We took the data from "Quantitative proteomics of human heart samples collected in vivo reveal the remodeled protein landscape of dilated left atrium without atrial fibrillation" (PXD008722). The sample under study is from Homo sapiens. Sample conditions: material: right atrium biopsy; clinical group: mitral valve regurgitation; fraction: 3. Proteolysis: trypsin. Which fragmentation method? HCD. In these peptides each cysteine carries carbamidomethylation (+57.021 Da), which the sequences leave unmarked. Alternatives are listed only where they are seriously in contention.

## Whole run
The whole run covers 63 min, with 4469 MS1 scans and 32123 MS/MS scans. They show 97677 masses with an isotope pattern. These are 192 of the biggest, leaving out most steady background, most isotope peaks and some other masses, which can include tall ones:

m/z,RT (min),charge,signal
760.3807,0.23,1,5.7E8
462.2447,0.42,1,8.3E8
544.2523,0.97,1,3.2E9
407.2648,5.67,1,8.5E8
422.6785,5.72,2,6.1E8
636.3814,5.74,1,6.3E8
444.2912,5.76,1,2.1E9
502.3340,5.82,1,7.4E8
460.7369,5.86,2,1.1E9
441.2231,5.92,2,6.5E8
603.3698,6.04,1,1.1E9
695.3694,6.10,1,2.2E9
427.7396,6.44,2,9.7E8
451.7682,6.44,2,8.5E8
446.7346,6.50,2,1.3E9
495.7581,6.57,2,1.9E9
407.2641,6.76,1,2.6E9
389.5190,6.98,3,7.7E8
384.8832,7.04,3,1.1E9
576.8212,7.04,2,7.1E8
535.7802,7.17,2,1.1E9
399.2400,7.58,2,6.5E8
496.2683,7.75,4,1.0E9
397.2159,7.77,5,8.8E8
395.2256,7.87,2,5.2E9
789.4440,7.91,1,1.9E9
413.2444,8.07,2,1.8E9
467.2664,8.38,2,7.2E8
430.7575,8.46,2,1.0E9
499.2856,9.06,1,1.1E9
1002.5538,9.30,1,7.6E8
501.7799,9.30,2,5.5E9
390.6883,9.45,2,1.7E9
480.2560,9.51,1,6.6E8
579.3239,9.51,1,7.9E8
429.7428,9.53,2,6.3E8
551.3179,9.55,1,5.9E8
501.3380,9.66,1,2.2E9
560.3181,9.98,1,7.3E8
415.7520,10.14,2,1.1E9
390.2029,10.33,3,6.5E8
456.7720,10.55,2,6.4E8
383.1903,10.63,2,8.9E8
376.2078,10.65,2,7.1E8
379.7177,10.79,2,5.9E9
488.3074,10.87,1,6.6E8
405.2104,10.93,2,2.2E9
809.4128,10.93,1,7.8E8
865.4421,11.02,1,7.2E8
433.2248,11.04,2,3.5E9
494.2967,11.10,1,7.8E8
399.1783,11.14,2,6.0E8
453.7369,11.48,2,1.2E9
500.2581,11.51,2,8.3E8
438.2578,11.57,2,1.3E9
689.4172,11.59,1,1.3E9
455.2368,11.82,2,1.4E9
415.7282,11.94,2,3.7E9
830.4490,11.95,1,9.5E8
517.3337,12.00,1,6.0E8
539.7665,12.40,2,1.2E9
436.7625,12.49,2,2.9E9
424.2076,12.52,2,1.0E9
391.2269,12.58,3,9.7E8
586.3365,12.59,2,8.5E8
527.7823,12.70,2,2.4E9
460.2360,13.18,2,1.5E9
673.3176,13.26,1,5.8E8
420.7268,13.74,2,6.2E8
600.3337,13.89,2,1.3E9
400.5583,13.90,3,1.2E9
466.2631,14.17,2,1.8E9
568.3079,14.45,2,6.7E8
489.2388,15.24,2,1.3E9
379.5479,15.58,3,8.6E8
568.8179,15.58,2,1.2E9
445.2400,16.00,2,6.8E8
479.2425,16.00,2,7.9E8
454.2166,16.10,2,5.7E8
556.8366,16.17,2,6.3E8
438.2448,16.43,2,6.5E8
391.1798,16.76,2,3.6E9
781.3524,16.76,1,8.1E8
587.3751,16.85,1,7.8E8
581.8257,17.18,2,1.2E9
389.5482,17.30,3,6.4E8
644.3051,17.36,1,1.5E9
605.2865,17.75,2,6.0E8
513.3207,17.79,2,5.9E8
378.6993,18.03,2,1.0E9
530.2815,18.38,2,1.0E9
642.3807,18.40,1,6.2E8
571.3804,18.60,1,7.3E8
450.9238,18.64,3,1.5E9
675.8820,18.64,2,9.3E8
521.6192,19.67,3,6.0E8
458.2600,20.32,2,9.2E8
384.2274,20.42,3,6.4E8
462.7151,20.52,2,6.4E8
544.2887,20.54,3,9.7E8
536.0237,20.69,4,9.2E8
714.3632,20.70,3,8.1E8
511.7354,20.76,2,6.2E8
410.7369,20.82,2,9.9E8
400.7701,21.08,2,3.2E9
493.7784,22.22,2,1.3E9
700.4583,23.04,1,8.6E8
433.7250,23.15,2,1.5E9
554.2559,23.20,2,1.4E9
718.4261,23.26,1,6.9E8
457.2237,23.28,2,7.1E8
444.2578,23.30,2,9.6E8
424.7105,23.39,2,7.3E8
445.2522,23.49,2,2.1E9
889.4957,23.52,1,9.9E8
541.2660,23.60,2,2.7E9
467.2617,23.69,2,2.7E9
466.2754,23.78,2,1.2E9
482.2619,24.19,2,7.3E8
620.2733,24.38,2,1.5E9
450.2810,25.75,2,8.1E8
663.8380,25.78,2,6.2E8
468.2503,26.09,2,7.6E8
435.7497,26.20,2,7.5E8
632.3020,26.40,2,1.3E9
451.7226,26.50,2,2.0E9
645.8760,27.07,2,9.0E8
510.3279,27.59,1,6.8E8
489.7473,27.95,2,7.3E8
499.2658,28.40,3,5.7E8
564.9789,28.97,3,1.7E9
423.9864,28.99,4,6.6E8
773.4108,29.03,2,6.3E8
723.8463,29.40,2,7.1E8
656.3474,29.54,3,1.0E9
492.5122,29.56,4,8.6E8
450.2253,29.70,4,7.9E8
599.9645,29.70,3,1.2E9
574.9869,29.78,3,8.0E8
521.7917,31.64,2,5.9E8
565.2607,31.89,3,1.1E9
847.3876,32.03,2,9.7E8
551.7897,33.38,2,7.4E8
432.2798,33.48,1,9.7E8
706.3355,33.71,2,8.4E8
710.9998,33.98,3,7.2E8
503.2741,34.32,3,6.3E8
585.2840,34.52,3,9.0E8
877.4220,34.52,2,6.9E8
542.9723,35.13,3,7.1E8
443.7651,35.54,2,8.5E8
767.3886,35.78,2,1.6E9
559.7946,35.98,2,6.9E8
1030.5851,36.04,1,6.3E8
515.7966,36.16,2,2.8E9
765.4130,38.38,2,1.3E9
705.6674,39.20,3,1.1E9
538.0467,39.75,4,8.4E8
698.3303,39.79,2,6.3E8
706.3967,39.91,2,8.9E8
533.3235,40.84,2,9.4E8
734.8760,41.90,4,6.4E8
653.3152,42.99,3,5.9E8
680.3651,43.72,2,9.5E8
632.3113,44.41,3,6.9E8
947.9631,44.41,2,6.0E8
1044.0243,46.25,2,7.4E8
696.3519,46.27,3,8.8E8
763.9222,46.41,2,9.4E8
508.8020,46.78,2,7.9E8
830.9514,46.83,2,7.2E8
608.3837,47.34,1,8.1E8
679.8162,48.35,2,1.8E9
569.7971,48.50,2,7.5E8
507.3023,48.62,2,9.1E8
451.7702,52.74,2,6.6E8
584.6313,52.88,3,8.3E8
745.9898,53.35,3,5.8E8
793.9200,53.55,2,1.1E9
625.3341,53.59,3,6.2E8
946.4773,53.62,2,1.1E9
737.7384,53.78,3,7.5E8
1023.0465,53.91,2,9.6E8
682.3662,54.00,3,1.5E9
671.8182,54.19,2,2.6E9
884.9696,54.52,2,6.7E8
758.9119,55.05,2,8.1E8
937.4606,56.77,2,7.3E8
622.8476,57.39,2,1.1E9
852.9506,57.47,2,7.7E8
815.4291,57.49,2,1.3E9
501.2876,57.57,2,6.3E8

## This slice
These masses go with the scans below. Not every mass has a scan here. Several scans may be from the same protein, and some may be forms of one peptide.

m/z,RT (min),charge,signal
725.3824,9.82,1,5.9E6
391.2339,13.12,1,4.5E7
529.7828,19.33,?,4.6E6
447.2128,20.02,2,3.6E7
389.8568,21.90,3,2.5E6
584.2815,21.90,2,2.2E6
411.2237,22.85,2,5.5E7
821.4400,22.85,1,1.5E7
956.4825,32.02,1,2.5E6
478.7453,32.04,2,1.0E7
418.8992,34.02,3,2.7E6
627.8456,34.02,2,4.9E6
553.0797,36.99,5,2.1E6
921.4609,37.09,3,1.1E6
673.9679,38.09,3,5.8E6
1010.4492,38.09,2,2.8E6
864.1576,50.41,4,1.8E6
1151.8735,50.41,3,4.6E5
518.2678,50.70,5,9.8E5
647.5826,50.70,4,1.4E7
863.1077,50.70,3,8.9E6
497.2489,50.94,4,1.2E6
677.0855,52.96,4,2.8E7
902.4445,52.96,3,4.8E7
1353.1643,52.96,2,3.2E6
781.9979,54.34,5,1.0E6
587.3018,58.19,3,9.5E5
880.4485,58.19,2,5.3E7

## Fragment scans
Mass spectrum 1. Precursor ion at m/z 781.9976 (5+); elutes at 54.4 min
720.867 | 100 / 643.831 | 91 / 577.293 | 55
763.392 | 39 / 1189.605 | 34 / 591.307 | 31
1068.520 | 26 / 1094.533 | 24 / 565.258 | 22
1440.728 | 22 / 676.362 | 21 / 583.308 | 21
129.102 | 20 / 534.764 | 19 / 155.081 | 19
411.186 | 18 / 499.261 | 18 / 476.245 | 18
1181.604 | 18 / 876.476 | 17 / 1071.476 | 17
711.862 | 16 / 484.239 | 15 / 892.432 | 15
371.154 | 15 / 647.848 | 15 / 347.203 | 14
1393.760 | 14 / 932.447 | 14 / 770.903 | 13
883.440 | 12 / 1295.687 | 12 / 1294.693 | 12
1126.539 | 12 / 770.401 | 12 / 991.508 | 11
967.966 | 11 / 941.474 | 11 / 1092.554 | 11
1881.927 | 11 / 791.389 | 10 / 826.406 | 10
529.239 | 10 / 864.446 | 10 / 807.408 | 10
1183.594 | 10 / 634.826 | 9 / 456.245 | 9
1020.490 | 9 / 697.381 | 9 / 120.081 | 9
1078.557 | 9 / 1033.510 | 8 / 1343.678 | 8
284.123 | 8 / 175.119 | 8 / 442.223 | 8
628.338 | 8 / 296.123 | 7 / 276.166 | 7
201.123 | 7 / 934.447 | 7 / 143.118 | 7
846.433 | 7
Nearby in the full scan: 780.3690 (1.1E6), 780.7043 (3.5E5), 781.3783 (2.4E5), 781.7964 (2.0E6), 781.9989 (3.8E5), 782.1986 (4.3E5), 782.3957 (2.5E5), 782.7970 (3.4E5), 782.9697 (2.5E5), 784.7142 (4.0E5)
Fragment matches:
175.119  y1 +R
276.166  y2 +T
347.203  y3 +A
476.245  y4 +E
577.293  y5 +T
676.362  y6 +V
763.392  y7 +S
876.476  y8 +L
991.508  y9 +D
1092.554  y10 +T
1189.605  y11 +P
643.831  y12^2+ +P
1343.678  y13 +G
1440.728  y14 +P
720.867  y14^2+
770.401  y15^2+ +V
499.261  b5
883.440  b8 +PWT
442.223  b8^2+
1068.520  b10 +GQ
534.764  b10^2+
1181.604  b11 +I
591.307  b11^2+
1294.693  b12 +I
647.848  b12^2+
1393.760  b13 +V
697.381  b13^2+
1881.927  b17
941.474  b17^2+
1033.510  b19^2+ +PS
1126.539  b21^2+ +EG
634.826  y12-18^2+
711.862  y14-18^2+
155.081  int PG
201.123  int VT
371.154  int PSEG
411.186  int PPTD
484.239  int PSEGI
565.258  int PGPPTD
583.308  int PSEGIV
770.903  y15^2+ isotope
1295.687  b12 isotope
Best match: SRPSAPWTGQIIVTEEEPSEGIVPGPPTDLSVTEATR with an M+2 precursor
P(correct): 99%
Source protein: Myomesin-1 (MYOM1, P52179)

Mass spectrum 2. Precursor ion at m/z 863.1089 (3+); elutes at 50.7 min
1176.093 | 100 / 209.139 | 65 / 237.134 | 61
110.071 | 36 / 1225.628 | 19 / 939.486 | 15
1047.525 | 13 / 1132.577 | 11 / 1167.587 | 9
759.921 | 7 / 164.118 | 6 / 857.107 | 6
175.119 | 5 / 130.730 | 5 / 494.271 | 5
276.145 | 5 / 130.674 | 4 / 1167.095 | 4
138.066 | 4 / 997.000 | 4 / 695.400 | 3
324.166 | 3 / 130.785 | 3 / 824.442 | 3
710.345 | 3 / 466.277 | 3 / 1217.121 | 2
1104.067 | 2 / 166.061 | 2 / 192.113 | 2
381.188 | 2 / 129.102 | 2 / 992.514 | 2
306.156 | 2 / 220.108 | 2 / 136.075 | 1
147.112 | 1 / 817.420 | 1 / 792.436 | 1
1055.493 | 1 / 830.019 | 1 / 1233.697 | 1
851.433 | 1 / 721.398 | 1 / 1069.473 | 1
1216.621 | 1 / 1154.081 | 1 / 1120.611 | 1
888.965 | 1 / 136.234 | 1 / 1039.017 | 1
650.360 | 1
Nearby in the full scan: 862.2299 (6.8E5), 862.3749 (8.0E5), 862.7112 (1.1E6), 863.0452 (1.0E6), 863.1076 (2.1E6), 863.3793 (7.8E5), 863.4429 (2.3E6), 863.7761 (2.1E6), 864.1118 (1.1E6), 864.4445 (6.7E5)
Fragment matches:
175.119  y1 +R
650.360  y5
721.398  y6 +A
792.436  y7 +A
992.514  y9 +EA
1120.611  y10 +K
1233.697  y11 +I
695.400  y12^2+ +R
759.921  y13^2+ +E
824.442  y14^2+ +E
888.965  y15^2+ +E
939.486  y16^2+ +T
997.000  y17^2+ +D
1047.525  y18^2+ +T
1104.067  y19^2+ +I
1132.577  y20^2+ +G
1176.093  y21^2+ +S
1225.628  y22^2+ +V
817.420  y22^3+
237.134  b2 +HV
324.166  b3 +S
381.188  b4 +G
494.271  b5 +I
710.345  b7 +TD
1069.473  b10 +TEE
1039.017  y18-17^2+
1167.095  y21-18^2+
1167.587  y21-17^2+
1216.621  y22-18^2+
1217.121  y22-17^2+
306.156  b3-18
209.139  a2
466.277  a5
857.107  p-18^3+
110.071  H immonium
136.075  Y immonium
Best match: HVSGITDTEEERIKEAAAYIAQR
P(correct): 99%
Source protein: Myomesin-1 (MYOM1, P52179)

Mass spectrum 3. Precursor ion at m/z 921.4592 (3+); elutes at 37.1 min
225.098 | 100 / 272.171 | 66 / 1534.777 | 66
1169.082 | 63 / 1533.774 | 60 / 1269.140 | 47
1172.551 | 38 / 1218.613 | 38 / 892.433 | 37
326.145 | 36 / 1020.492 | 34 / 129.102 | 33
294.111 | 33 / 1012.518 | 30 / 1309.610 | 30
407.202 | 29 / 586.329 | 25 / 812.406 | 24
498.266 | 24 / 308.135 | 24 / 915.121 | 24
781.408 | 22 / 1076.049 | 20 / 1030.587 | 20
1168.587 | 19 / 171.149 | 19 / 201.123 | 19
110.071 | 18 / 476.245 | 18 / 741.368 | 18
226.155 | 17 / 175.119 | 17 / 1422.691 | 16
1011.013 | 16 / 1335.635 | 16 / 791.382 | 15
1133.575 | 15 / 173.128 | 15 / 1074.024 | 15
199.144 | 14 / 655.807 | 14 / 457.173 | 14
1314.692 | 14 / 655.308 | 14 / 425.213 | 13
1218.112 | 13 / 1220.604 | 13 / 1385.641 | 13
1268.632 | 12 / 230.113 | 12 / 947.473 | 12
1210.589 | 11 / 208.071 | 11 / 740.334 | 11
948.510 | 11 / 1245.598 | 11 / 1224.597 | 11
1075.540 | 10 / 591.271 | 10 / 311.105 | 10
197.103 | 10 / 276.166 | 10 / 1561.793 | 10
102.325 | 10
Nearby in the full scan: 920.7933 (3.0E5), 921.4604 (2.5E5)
Fragment matches:
175.119  y1 +R
272.171  y2 +P
498.266  y4 +PE
741.368  y6 +GW
812.406  y7 +A
1012.518  y9 +SI
1172.551  y10 +C
1309.610  y11 +H
655.308  y11^2+
1422.691  y12 +L
1011.013  y17^2+
1075.540  y18^2+ +E
1168.587  y19^2+ +W
1218.112  y20^2+ +V
1268.632  y21^2+ +T
225.098  b2 +SH
326.145  b3 +T
425.213  b4 +V
740.334  b6 +WE
1210.589  b10
1533.774  y13-17
308.135  b3-18
407.202  b4-18
197.103  a2
915.121  p-17^3+
173.128  int TV-28
201.123  int TV
110.071  H immonium
655.807  y11^2+ isotope
1076.049  y18^2+ isotope
1169.082  y19^2+ isotope
1218.613  y20^2+ isotope
1269.140  y21^2+ isotope
1534.777  y13-17 isotope
Best match: SHTVWEKENVKLHCSIAGWPEPR with an M+2 precursor
P(correct): 95%
Source protein: Myomesin-1 (MYOM1, P52179)

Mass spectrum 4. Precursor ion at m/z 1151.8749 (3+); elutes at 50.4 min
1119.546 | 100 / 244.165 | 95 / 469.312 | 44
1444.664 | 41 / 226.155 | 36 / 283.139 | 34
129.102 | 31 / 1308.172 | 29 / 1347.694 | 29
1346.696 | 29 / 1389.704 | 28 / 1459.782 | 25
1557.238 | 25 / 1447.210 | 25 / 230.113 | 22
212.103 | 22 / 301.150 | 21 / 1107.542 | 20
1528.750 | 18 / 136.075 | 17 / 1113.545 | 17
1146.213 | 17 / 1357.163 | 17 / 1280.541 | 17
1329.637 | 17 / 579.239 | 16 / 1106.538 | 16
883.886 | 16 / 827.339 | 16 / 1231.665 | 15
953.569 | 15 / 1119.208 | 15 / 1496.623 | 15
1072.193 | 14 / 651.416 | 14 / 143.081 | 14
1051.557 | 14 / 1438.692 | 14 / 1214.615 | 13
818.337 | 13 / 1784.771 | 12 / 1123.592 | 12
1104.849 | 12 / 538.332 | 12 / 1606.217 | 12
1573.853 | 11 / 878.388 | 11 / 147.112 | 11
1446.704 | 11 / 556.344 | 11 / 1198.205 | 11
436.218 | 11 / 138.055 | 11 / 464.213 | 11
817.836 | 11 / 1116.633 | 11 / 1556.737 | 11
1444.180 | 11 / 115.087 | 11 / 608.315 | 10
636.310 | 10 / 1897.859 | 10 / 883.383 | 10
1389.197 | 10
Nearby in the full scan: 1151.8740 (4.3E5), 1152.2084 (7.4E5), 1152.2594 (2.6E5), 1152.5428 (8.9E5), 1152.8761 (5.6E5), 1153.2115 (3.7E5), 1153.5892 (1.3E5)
Fragment matches:
147.112  y1 +K
244.165  y2 +P
469.312  y4 +PK
636.310  y5 +S(ph)
1051.557  y9
1214.615  y10 +Y
1329.637  y11 +D
1444.664  y12 +D
143.081  b2 +AA
230.113  b3 +S
301.150  b4 +A
464.213  b5 +Y
579.239  b6 +D
1280.541  b13
1496.623  b15 +TD
129.102  y1-18
226.155  y2-18
538.332  y5-98
651.416  y6-98
953.569  y9-98
1116.633  y10-98
1231.665  y11-98
1346.696  y12-98
1459.782  y13-98
1123.592  y21-98^2+
1389.197  y26-98^2+
1446.704  y27-98^2+
212.103  b3-18
283.139  b4-18
883.383  b18-18^2+
1556.737  b30-98^2+
115.087  a2
436.218  a5
1119.208  p-98^3+
136.075  Y immonium
883.886  b18-18^2+ isotope
1347.694  y12-98 isotope
1389.704  y26-98^2+ isotope
1447.210  y27-98^2+ isotope
1557.238  b30-98^2+ isotope
Best match: AASAYDYGSSHGLTDSSLLLDDYSSKLS(ph)PKPK
P(correct): 98%
Source protein: Myomesin-1 (MYOM1, P52179)

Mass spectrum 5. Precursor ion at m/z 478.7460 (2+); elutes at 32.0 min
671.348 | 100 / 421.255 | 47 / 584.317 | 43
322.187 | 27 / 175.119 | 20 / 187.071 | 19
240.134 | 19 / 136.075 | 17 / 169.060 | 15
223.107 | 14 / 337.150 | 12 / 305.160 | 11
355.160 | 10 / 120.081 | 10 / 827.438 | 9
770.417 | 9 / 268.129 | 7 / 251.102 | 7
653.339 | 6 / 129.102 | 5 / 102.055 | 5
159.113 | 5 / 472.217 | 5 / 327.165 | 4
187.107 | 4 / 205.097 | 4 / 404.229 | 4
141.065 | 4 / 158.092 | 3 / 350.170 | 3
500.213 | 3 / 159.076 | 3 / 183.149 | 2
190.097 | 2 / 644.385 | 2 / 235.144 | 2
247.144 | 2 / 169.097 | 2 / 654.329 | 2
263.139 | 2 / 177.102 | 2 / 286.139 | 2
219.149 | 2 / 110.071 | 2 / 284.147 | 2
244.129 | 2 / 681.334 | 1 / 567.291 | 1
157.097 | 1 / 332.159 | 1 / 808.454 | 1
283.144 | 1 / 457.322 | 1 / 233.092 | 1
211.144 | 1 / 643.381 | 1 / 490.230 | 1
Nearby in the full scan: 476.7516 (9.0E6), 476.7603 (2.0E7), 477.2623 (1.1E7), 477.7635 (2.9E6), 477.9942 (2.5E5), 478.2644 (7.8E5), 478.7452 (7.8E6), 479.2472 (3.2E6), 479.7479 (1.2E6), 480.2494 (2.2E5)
Fragment matches:
175.119  y1 +R
322.187  y2 +F
421.255  y3 +V
584.317  y4 +Y
671.348  y5 +S
770.417  y6 +V
827.438  y7 +G
187.071  b2 +EG
286.139  b3 +V
158.092  y1-17
305.160  y2-17
404.229  y3-17
567.291  y4-17
284.147  y4-17^2+
653.339  y5-18
654.329  y5-17
169.060  b2-18
268.129  b3-18
355.160  b4-18
102.055  a1
159.076  a2
129.102  int GV-28
157.097  int GV
159.113  int VS-28
169.097  int VS-18
187.107  int VS
219.149  int VF-28
223.107  int SY-28
233.092  int SY-18
235.144  int YV-28
244.129  int GVS
247.144  int VF
251.102  int SY
263.139  int YV
332.159  int VSY-18
350.170  int VSY
120.081  F immonium
136.075  Y immonium
Best match: EGVSYVFR
P(correct): 99%
Source protein: Myomesin-1 (MYOM1, P52179)

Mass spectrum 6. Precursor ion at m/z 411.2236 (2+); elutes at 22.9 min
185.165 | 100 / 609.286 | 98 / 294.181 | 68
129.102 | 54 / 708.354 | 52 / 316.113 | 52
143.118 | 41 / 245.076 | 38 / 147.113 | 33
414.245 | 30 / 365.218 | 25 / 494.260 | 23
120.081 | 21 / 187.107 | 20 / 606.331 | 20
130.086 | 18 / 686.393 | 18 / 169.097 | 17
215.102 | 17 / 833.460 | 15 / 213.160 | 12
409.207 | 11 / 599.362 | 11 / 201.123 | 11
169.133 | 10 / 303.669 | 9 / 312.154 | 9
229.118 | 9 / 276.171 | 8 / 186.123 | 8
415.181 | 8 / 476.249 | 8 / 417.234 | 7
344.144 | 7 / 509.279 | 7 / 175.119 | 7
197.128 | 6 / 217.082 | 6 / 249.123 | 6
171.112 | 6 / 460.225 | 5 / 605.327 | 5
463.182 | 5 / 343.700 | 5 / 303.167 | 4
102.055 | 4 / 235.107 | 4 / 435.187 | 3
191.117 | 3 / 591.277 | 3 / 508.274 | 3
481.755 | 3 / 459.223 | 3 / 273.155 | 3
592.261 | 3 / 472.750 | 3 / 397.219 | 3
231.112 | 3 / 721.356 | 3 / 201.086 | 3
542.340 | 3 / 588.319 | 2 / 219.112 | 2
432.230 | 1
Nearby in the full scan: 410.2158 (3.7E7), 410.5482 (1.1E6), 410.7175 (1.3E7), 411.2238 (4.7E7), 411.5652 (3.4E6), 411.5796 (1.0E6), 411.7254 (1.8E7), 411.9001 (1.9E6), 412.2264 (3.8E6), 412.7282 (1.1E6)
Fragment matches:
147.113  y1 +K
294.181  y2 +F
365.218  y3 +A
494.260  y4 +E
609.286  y5 +D
708.354  y6 +V
213.160  b2 +LV
129.102  y1-18
130.086  y1-17
276.171  y2-18
476.249  y4-18
591.277  y5-18
592.261  y5-17
185.165  a2
187.107  int VD-28
191.117  int AF-28
201.086  int EA
215.102  int VD
217.082  int DE-28
219.112  int AF
245.076  int DE
316.113  int DEA
344.144  int VDE
415.181  int VDEA
463.182  int DEAF
102.055  E immonium
120.081  F immonium
Best match: LVDEAFK
P(correct): 99%
Source protein: Myomesin-1 (MYOM1, P52179)

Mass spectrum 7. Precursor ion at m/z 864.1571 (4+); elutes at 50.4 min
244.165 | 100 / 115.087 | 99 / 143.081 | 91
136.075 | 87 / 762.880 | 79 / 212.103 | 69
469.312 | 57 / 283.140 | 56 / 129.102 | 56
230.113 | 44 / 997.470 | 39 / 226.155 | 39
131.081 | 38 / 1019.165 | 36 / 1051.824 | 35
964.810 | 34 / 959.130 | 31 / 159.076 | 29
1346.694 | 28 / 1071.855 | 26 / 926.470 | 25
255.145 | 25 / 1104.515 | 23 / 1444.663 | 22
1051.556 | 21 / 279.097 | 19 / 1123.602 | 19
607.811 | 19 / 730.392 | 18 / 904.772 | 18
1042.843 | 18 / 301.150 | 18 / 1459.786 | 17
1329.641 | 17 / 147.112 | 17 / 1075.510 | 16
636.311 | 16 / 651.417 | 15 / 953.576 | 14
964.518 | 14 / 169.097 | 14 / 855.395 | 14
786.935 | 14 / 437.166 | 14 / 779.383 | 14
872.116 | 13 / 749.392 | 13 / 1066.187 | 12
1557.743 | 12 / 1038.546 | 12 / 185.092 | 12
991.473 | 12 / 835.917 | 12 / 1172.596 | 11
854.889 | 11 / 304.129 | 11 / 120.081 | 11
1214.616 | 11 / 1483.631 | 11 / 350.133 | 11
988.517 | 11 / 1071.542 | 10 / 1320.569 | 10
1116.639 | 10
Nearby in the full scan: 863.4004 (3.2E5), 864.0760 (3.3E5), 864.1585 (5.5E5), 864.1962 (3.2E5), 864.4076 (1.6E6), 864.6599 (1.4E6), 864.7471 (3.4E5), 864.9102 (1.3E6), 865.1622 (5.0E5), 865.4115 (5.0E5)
The same neutral mass as scan 4, in a different charge state and at about the same time. Recurring here: scan 4's y1, y2, y4, y5, y9, y10, y11 and y12.
Fragment matches:
147.112  y1 +K
244.165  y2 +P
469.312  y4 +PK
636.311  y5 +S(ph)
749.392  y6 +L
964.518  y8 +SK
1051.556  y9 +S
1214.616  y10 +Y
607.811  y10^2+
1329.641  y11 +D
1444.663  y12 +D
1557.743  y13 +L
779.383  y13^2+
835.917  y14^2+ +L
1172.596  y21^2+
904.772  y25^3+
959.130  y26^3+ +Y
997.470  y27^3+ +D
1051.824  y28^3+ +Y
1075.510  y29^3+ +A
1104.515  y30^3+ +S
143.081  b2 +AA
230.113  b3 +S
301.150  b4 +A
129.102  y1-18
226.155  y2-18
651.417  y6-98
953.576  y9-98
1116.639  y10-98
1346.694  y12-98
1459.786  y13-98
730.392  y13-98^2+
786.935  y14-98^2+
1038.546  y19-98^2+
1123.602  y21-98^2+
212.103  b3-18
283.140  b4-18
115.087  a2
131.081  int AS-28
159.076  int AS
279.097  int YD
350.133  int AYD
437.166  int SAYD
136.075  Y immonium
Best match: AASAYDYGSSHGLTDSSLLLDDYSSKLS(ph)PKPK
P(correct): 98%
Source protein: Myomesin-1 (MYOM1, P52179)

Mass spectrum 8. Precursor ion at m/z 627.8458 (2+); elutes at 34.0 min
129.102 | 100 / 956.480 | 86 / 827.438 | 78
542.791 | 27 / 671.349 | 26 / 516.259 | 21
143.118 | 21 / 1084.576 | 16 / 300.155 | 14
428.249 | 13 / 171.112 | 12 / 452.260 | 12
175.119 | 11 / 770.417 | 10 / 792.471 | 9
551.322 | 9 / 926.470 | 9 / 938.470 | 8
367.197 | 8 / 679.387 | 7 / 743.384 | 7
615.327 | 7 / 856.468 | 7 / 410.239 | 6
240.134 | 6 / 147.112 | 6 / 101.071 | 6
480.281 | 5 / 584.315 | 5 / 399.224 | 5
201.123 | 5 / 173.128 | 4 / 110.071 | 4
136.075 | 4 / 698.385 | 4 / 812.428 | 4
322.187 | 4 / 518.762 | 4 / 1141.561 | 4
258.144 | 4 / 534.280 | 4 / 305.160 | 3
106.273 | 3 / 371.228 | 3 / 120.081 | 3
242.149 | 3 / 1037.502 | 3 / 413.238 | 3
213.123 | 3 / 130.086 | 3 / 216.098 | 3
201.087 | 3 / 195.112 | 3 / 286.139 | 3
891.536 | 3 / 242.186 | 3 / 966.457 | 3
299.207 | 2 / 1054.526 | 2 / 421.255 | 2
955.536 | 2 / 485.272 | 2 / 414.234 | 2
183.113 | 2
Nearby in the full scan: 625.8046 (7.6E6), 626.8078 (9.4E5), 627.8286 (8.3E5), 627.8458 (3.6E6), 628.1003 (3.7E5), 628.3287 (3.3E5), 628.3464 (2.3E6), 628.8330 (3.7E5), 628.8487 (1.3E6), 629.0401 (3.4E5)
Compared with scan 5, the neutral mass is about 298.20 Da heavier. The peaks in common include scan 5's y1, y2, y3, y4, y5, y6 and y7. Shifted by that mass: scan 5's b2 to 485.272 (b5 here).
Fragment matches:
175.119  y1 +R
322.187  y2 +F
421.255  y3 +V
584.315  y4 +Y
671.349  y5 +S
770.417  y6 +V
827.438  y7 +G
956.480  y8 +E
1084.576  y9 +K
542.791  y9^2+
171.112  b2 +GL
299.207  b3 +K
428.249  b4 +E
485.272  b5 +G
305.160  y2-17
938.470  y8-18
534.280  y9-17^2+
410.239  b4-18
143.118  a2
240.134  int KE-18
242.186  int LK
258.144  int KE
286.139  int EGV
371.228  int LKE
414.234  int KEGV
120.081  F immonium
136.075  Y immonium
Best match: GLKEGVSYVFR
P(correct): 99%
Source protein: Myomesin-1 (MYOM1, P52179)

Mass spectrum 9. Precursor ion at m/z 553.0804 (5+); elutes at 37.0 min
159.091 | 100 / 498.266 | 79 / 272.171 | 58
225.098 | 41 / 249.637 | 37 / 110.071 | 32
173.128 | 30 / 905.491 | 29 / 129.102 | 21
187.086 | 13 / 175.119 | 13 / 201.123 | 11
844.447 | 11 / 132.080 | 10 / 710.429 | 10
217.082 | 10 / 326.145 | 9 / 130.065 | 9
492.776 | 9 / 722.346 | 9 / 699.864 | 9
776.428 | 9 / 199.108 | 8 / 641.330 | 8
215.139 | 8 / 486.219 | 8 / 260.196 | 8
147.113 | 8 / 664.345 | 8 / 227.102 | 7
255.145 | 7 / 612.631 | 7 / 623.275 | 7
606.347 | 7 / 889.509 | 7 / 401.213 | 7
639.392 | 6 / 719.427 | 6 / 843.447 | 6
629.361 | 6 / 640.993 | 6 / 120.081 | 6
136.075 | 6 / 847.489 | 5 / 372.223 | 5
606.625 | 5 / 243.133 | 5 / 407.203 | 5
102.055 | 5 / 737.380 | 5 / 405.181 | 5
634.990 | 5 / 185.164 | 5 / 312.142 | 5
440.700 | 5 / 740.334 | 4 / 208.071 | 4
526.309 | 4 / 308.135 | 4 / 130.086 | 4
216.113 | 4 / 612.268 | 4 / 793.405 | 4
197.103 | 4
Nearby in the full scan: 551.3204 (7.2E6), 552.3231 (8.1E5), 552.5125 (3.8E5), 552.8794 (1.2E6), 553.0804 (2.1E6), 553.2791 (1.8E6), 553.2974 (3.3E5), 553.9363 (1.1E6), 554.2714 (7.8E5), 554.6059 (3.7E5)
Fragment matches:
175.119  y1 +R
272.171  y2 +P
401.213  y3 +E
498.266  y4 +P
249.637  y4^2+
225.098  b2 +SH
326.145  b3 +T
740.334  b6 +VWE
612.631  b15^3+
255.145  y2-17
308.135  b3-18
407.203  b4-18
197.103  a2
173.128  int TV-28
199.108  int PE-28
201.123  int TV
227.102  int PE
102.055  E immonium
110.071  H immonium
159.091  W immonium
Best match: SHTVWEKENVKLHCSIAGWPEPR with an M+1 precursor
P(correct): 90%
Source protein: Myomesin-1 (MYOM1, P52179)

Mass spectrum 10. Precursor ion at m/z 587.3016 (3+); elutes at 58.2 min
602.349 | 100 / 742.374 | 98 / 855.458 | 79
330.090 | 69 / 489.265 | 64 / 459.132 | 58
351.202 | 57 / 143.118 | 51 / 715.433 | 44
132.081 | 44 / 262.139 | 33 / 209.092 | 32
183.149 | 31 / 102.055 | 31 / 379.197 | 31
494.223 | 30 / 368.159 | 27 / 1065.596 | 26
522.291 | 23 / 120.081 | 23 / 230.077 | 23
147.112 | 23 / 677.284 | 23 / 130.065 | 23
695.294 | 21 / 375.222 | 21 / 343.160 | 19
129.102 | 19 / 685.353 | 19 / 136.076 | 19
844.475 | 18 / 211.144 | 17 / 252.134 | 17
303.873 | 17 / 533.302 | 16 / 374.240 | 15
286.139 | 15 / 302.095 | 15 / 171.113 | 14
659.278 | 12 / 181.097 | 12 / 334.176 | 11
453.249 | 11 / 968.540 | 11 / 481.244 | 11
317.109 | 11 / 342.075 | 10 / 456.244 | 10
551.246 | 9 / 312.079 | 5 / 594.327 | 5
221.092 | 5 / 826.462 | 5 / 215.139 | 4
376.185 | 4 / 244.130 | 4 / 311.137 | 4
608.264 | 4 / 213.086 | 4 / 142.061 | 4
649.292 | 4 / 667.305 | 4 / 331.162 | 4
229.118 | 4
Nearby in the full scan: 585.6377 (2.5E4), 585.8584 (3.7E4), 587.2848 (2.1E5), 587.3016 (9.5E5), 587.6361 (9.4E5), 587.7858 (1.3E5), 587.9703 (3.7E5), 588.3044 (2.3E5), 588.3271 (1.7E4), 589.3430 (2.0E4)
Fragment matches:
147.112  y1 +K
262.139  y2 +D
375.222  y3 +I
522.291  y4 +F
685.353  y5 +Y
742.374  y6 +G
855.458  y7 +L
968.540  y8 +I
1065.596  y9 +P
533.302  y9^2+
209.092  b2 +(pyro)-QP
379.197  b4 +AV
494.223  b5 +D
551.246  b6 +G
608.264  b7 +G
695.294  b8 +S
129.102  y1-18
244.130  y2-18
334.176  y5-18^2+
677.284  b8-18
181.097  a2
252.134  a3
351.202  a4
667.305  a8
230.077  int DGG
286.139  int AVD
317.109  int DGGS
343.160  int AVDG
368.159  int GYF
376.185  int FID
481.244  int LGYF
120.081  F immonium
136.076  Y immonium
Best match: (pyro)-QPAVDGGSPILGYFIDK
P(correct): 99%
Source protein: Myomesin-1 (MYOM1, P52179)

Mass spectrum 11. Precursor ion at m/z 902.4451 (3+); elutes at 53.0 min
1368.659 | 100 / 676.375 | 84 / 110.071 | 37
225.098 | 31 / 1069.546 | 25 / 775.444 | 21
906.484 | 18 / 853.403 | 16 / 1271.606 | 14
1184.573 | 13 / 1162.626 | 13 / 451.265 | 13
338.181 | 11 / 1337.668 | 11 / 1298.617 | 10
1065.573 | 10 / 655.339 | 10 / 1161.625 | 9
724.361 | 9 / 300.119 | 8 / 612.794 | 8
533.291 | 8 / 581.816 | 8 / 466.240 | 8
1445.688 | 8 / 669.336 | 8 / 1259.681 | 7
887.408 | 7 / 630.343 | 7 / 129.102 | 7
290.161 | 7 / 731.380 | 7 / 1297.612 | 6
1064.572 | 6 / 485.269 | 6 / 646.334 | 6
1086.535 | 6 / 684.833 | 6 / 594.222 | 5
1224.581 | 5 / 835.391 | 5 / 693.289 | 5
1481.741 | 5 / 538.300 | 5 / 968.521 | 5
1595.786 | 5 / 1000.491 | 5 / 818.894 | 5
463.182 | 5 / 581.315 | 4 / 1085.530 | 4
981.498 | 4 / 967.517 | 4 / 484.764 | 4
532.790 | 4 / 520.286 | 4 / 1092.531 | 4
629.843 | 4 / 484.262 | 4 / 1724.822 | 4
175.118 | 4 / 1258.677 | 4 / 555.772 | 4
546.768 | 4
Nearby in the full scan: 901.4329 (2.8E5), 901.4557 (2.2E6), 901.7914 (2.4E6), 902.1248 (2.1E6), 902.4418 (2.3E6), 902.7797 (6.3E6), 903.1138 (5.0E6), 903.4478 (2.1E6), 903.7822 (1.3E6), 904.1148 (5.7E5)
Fragment matches:
175.118  y1 +R
466.240  y4 +FSG
676.375  y6 +PI
775.444  y7 +V
906.484  y8 +M
1069.546  y9 +Y
1184.573  y10 +D
1271.606  y11 +S
1368.659  y12 +P
684.833  y12^2+
1481.741  y13 +L
1595.786  y14 +N
1724.822  y15 +E
225.098  b2 +HS
338.181  b3 +L
451.265  b4 +L
538.300  b5 +S
724.361  b7 +GE
853.403  b8 +E
981.498  b9 +K
555.772  b10^2+ +E
1224.581  b11 +N
612.794  b11^2+
1337.668  b12 +L
669.336  b12^2+
818.894  b15^2+ +PSD
520.286  b5-18
835.391  b8-18
1092.531  b10-18
546.768  b10-18^2+
300.119  int PSD
463.182  int PSDY
485.269  int KENL
594.222  int PSDYM
693.289  int PSDYMV
110.071  H immonium
Best match: HSLLSGEEKENLPSDYMVPIFSGR
P(correct): 99%
Source protein: Myomesin-1 (MYOM1, P52179)
Probable co-eluting peptide: VREAFQPQEPDFPPPPPDLEQLR, charge 3, m/z 901.46; its peaks: b6 731.380, y8 967.517, y9 1064.572, b9 1085.530, y10 1161.625, y11 1258.677, b11 1297.612

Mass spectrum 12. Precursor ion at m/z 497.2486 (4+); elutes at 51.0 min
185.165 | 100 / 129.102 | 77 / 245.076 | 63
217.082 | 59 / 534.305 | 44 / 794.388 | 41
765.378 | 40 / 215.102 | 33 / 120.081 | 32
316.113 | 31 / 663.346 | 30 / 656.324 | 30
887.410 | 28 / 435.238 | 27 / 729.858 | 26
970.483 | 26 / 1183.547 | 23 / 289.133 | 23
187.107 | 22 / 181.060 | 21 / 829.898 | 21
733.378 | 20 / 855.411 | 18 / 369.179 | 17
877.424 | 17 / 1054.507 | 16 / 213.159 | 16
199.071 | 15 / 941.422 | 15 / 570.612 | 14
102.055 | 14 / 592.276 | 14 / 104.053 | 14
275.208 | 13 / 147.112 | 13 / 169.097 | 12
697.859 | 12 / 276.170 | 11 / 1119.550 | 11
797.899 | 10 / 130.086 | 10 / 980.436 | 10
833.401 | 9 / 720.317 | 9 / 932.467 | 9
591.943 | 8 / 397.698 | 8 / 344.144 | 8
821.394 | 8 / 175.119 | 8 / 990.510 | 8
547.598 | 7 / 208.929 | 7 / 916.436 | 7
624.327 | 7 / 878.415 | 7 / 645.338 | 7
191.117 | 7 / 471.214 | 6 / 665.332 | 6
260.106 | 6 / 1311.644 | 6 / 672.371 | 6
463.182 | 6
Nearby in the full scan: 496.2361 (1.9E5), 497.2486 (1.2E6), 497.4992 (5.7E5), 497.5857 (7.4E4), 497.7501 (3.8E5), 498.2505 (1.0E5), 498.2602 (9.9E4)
Fragment matches:
147.112  y1 +K
275.208  y2 +K
435.238  y3 +C
534.305  y4 +V
663.346  y5 +E
794.388  y6 +M
397.698  y6^2+
941.422  y7 +M(ox)
471.214  y7^2+
1054.507  y8 +L
1183.547  y9 +E
592.276  y9^2+
1311.644  y10 +K
656.324  y10^2+
729.858  y11^2+ +F
765.378  y12^2+ +A
829.898  y13^2+ +E
887.410  y14^2+ +D
591.943  y14^3+
213.159  b2 +LV
932.467  b8
129.102  y1-18
130.086  y1-17
645.338  y5-18
877.424  y7-64
990.510  y8-64
1119.550  y9-64
624.327  y10-64^2+
697.859  y11-64^2+
733.378  y12-64^2+
797.899  y13-64^2+
855.411  y14-64^2+
185.165  a2
187.107  int VD-28
215.102  int VD
217.082  int DE-28
245.076  int DE
260.106  int VC
276.170  int FK
289.133  int CK
316.113  int DEA
344.144  int VDE
463.182  int DEAF
102.055  E immonium
104.053  M immonium
120.081  F immonium
Best match: LVDEAFKELM(ox)MEVCKK
P(correct): 99%
Source protein: Myomesin-1 (MYOM1, P52179)

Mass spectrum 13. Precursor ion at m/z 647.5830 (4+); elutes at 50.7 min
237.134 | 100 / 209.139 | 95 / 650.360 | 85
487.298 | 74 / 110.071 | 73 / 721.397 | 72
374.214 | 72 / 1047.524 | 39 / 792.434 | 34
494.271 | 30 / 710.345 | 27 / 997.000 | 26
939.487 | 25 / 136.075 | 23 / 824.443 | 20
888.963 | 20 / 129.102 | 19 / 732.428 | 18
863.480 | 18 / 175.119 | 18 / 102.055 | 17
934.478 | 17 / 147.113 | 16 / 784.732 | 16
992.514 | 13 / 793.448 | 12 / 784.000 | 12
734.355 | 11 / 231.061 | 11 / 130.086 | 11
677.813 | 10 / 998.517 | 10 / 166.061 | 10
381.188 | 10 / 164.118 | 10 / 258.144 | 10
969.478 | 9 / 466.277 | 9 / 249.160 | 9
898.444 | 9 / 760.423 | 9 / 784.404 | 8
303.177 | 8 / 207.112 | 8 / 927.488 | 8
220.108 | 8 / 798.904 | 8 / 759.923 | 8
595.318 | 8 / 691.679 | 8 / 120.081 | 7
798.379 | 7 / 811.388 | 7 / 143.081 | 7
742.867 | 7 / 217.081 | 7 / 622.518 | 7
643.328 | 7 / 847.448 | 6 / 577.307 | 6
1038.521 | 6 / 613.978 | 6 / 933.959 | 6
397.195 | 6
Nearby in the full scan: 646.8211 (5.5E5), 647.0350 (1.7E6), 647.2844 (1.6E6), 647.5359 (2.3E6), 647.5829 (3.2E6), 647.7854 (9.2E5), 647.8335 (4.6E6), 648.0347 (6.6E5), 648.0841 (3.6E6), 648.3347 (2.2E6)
Same neutral mass as scan 2, at another charge and at about the same time. Shared peaks include scan 2's y7, y9, y13^2+, y14^2+, y15^2+, y16^2+, y17^2+ and y18^2+.
Fragment matches:
175.119  y1 +R
303.177  y2 +Q
374.214  y3 +A
487.298  y4 +I
650.360  y5 +Y
721.397  y6 +A
792.434  y7 +A
992.514  y9 +EA
759.923  y13^2+
824.443  y14^2+ +E
888.963  y15^2+ +E
939.487  y16^2+ +T
997.000  y17^2+ +D
1047.524  y18^2+ +T
784.404  y21^3+ +SGI
237.134  b2 +HV
381.188  b4 +SG
494.271  b5 +I
595.318  b6 +T
710.345  b7 +D
811.388  b8 +T
677.813  b12^2+
734.355  b13^2+ +I
898.444  b16^2+ +KEA
933.959  b17^2+ +A
969.478  b18^2+ +A
1038.521  y18-18^2+
577.307  b6-18
397.195  b8-18^2+
209.139  a2
466.277  a5
643.328  p-17^4+
143.081  int AA
217.081  int TD
258.144  int KE
102.055  E immonium
110.071  H immonium
136.075  Y immonium
760.423  y13^2+ isotope
784.732  y21^3+ isotope
Best match: HVSGITDTEEERIKEAAAYIAQR
P(correct): 99%
Source protein: Myomesin-1 (MYOM1, P52179)

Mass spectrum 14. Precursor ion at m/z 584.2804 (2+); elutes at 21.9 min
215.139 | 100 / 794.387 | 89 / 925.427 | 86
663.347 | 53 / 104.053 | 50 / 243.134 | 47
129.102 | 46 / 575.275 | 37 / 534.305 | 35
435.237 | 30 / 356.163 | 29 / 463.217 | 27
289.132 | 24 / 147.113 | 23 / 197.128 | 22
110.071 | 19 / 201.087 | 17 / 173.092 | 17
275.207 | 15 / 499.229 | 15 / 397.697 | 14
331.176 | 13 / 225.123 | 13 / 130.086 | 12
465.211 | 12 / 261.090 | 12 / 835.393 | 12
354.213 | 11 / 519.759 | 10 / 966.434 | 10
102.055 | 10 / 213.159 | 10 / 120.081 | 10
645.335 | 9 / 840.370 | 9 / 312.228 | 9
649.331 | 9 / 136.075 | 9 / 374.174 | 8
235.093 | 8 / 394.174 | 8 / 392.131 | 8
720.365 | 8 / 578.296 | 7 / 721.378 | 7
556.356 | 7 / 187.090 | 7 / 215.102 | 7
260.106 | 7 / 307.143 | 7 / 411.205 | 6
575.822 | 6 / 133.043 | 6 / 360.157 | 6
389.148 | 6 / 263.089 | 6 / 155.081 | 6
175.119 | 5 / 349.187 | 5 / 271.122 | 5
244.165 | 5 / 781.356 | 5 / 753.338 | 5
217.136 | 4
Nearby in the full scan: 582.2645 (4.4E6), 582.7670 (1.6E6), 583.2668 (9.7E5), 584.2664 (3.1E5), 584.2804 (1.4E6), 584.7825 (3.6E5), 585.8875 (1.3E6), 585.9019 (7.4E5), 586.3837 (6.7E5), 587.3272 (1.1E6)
Compared with scan 12, the neutral mass is about 818.42 Da lighter. Recurring here: scan 12's y1, y2, y3, y4, y5, y6 and y6^2+.
Fragment matches:
147.113  y1 +K
275.207  y2 +K
435.237  y3 +C
534.305  y4 +V
663.347  y5 +E
794.387  y6 +M
397.697  y6^2+
925.427  y7 +M
463.217  y7^2+
519.759  y8^2+ +L
243.134  b2 +EL
374.174  b3 +M
129.102  y1-18
130.086  y1-17
645.335  y5-18
225.123  b2-18
356.163  b3-18
102.055  a1
215.139  a2
575.275  p-18^2+
235.093  int MM-28
260.106  int VC
261.090  int ME
263.089  int MM
289.132  int CK
360.157  int MEV
389.148  int EVC
392.131  int MME
104.053  M immonium
133.043  C(cam) immonium
Best match: ELMMEVCKK
P(correct): 99%
Source protein: Myomesin-1 (MYOM1, P52179)

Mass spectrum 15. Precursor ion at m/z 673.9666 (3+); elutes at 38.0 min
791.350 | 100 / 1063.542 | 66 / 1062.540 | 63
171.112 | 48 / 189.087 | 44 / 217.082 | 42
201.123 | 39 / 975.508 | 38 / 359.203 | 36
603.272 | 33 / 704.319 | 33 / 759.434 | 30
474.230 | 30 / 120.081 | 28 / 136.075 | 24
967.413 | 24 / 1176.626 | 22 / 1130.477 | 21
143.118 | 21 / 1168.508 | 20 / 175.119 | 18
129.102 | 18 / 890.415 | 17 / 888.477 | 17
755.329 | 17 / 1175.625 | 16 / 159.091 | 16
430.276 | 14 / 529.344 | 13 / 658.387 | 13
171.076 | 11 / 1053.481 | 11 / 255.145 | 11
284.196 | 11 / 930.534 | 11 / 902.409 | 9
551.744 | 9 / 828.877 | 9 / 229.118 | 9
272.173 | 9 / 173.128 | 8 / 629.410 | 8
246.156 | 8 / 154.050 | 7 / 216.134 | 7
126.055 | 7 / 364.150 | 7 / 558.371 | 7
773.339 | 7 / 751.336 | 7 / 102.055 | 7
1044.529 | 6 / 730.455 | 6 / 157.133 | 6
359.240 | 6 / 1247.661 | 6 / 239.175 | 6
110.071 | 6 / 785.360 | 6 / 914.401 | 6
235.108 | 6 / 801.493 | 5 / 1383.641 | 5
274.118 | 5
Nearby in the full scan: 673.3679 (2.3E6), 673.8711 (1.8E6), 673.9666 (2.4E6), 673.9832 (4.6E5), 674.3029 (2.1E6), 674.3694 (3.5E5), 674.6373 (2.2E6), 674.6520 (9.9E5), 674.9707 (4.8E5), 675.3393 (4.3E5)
Fragment matches:
175.119  y1 +R
272.173  y2 +P
359.203  y3 +S
474.230  y4 +D
603.272  y5 +E
704.319  y6 +T
791.350  y7 +S
890.415  y8 +V
1053.481  y9 +Y
1168.508  y10 +D
1383.641  y12 +SK
785.360  y13^2+ +W
828.877  y14^2+ +S
902.409  y15^2+ +F
217.082  b2 +SE
364.150  b3 +F
967.413  b8
1130.477  b9 +Y
255.145  y2-17
773.339  y7-18
189.087  a2
216.134  int SK
235.108  int FS
274.118  int SW
102.055  E immonium
120.081  F immonium
136.075  Y immonium
159.091  W immonium
Best match: SEFSWSKDYVSTEDSPR
P(correct): 99%
Source protein: Myomesin-1 (MYOM1, P52179)
Probable co-eluting peptide: VALSSETEVALAR, charge 2, m/z 673.37; its peaks: b2 171.112, y2 246.156, b3 284.196, y3 359.240, y4 430.276, y5 529.344, y6 658.387, y7 759.434, y8 888.477, y9 975.508, y10 1062.540, y11 1175.625

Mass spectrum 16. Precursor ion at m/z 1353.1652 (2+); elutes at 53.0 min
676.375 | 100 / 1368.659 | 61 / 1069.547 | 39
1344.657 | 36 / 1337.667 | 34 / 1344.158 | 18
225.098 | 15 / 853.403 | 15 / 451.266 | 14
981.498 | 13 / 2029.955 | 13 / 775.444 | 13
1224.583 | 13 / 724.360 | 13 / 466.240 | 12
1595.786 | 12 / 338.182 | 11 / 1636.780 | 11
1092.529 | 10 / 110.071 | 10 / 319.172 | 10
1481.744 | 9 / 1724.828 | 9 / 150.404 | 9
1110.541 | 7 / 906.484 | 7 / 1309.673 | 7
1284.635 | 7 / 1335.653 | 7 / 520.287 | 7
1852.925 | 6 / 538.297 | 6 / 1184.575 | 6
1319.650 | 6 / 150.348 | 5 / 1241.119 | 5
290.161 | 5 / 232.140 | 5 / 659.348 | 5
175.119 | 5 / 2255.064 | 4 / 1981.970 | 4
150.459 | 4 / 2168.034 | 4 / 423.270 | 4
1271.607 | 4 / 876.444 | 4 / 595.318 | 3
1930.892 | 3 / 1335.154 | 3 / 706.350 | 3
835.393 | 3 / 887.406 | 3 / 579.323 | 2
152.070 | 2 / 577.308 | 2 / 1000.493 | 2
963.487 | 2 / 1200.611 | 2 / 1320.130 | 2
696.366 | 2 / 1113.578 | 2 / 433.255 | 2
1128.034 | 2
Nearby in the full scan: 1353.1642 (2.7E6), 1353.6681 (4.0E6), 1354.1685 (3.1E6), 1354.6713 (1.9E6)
The same neutral mass as scan 11, in a different charge state and at about the same time. Recurring here: scan 11's y8, y9, y10, y11, y12, y13, y14 and y15.
Fragment matches:
175.119  y1 +R
232.140  y2 +G
319.172  y3 +S
466.240  y4 +F
579.323  y5 +I
676.375  y6 +P
775.444  y7 +V
906.484  y8 +M
1069.547  y9 +Y
1184.575  y10 +D
1271.607  y11 +S
1368.659  y12 +P
1481.744  y13 +L
1595.786  y14 +N
1724.828  y15 +E
1852.925  y16 +K
1981.970  y17 +E
2168.034  y19 +GE
2255.064  y20 +S
1128.034  y20^2+
1241.119  y22^2+ +LL
1284.635  y23^2+ +S
225.098  b2 +HS
338.182  b3 +L
451.266  b4 +L
538.297  b5 +S
595.318  b6 +G
724.360  b7 +E
853.403  b8 +E
981.498  b9 +K
1110.541  b10 +E
1224.583  b11 +N
1337.667  b12 +L
1636.780  b15 +PSD
1930.892  b17 +YM
2029.955  b18 +V
659.348  y6-17
433.255  b4-18
520.287  b5-18
577.308  b6-18
706.350  b7-18
835.393  b8-18
963.487  b9-18
1092.529  b10-18
1319.650  b12-18
423.270  a4
696.366  a7
1309.673  a12
1344.158  p-18^2+
1344.657  p-17^2+
110.071  H immonium
Best match: HSLLSGEEKENLPSDYMVPIFSGR
P(correct): 99%
Source protein: Myomesin-1 (MYOM1, P52179)

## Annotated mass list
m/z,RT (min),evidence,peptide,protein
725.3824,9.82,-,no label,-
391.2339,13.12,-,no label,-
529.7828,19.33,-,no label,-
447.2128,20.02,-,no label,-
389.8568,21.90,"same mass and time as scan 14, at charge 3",ELMMEVCKK,MYOM1
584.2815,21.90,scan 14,ELMMEVCKK,MYOM1
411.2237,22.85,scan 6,LVDEAFK,MYOM1
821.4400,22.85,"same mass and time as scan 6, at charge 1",LVDEAFK,MYOM1
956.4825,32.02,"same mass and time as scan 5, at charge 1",EGVSYVFR,MYOM1
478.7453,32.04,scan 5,EGVSYVFR,MYOM1
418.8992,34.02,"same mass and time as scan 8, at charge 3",GLKEGVSYVFR,MYOM1
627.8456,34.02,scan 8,GLKEGVSYVFR,MYOM1
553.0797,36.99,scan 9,SHTVWEKENVKLHCSIAGWPEPR with an M+1 precursor,MYOM1
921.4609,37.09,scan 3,SHTVWEKENVKLHCSIAGWPEPR with an M+2 precursor,MYOM1
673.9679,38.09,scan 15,SEFSWSKDYVSTEDSPR,MYOM1
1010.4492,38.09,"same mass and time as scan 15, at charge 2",SEFSWSKDYVSTEDSPR,MYOM1
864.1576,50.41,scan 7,AASAYDYGSSHGLTDSSLLLDDYSSKLS(ph)PKPK,MYOM1
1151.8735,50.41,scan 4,AASAYDYGSSHGLTDSSLLLDDYSSKLS(ph)PKPK,MYOM1
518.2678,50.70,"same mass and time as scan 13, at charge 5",HVSGITDTEEERIKEAAAYIAQR,MYOM1
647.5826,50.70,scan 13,HVSGITDTEEERIKEAAAYIAQR,MYOM1
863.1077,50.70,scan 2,HVSGITDTEEERIKEAAAYIAQR,MYOM1
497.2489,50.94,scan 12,LVDEAFKELM(ox)MEVCKK,MYOM1
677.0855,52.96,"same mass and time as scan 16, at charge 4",HSLLSGEEKENLPSDYMVPIFSGR,MYOM1
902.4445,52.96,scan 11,HSLLSGEEKENLPSDYMVPIFSGR,MYOM1
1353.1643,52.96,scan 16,HSLLSGEEKENLPSDYMVPIFSGR,MYOM1
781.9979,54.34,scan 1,SRPSAPWTGQIIVTEEEPSEGIVPGPPTDLSVTEATR with an M+2 precursor,MYOM1
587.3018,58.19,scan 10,(pyro)-QPAVDGGSPILGYFIDK,MYOM1
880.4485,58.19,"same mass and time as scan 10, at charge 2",(pyro)-QPAVDGGSPILGYFIDK,MYOM1

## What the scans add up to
- Scans 1, 2, 3, 4, 5, 6, 7, 8, 9, 10, 11, 12, 13, 14, 15 and 16: 12 peptides of Myomesin-1 (MYOM1, P52179). These scans cover residues 86-117, 121-144, 147-169, 285-307, 532-548, 615-651, 1104-1114, 1167-1183 and 1443-1458 of its 1685 residues.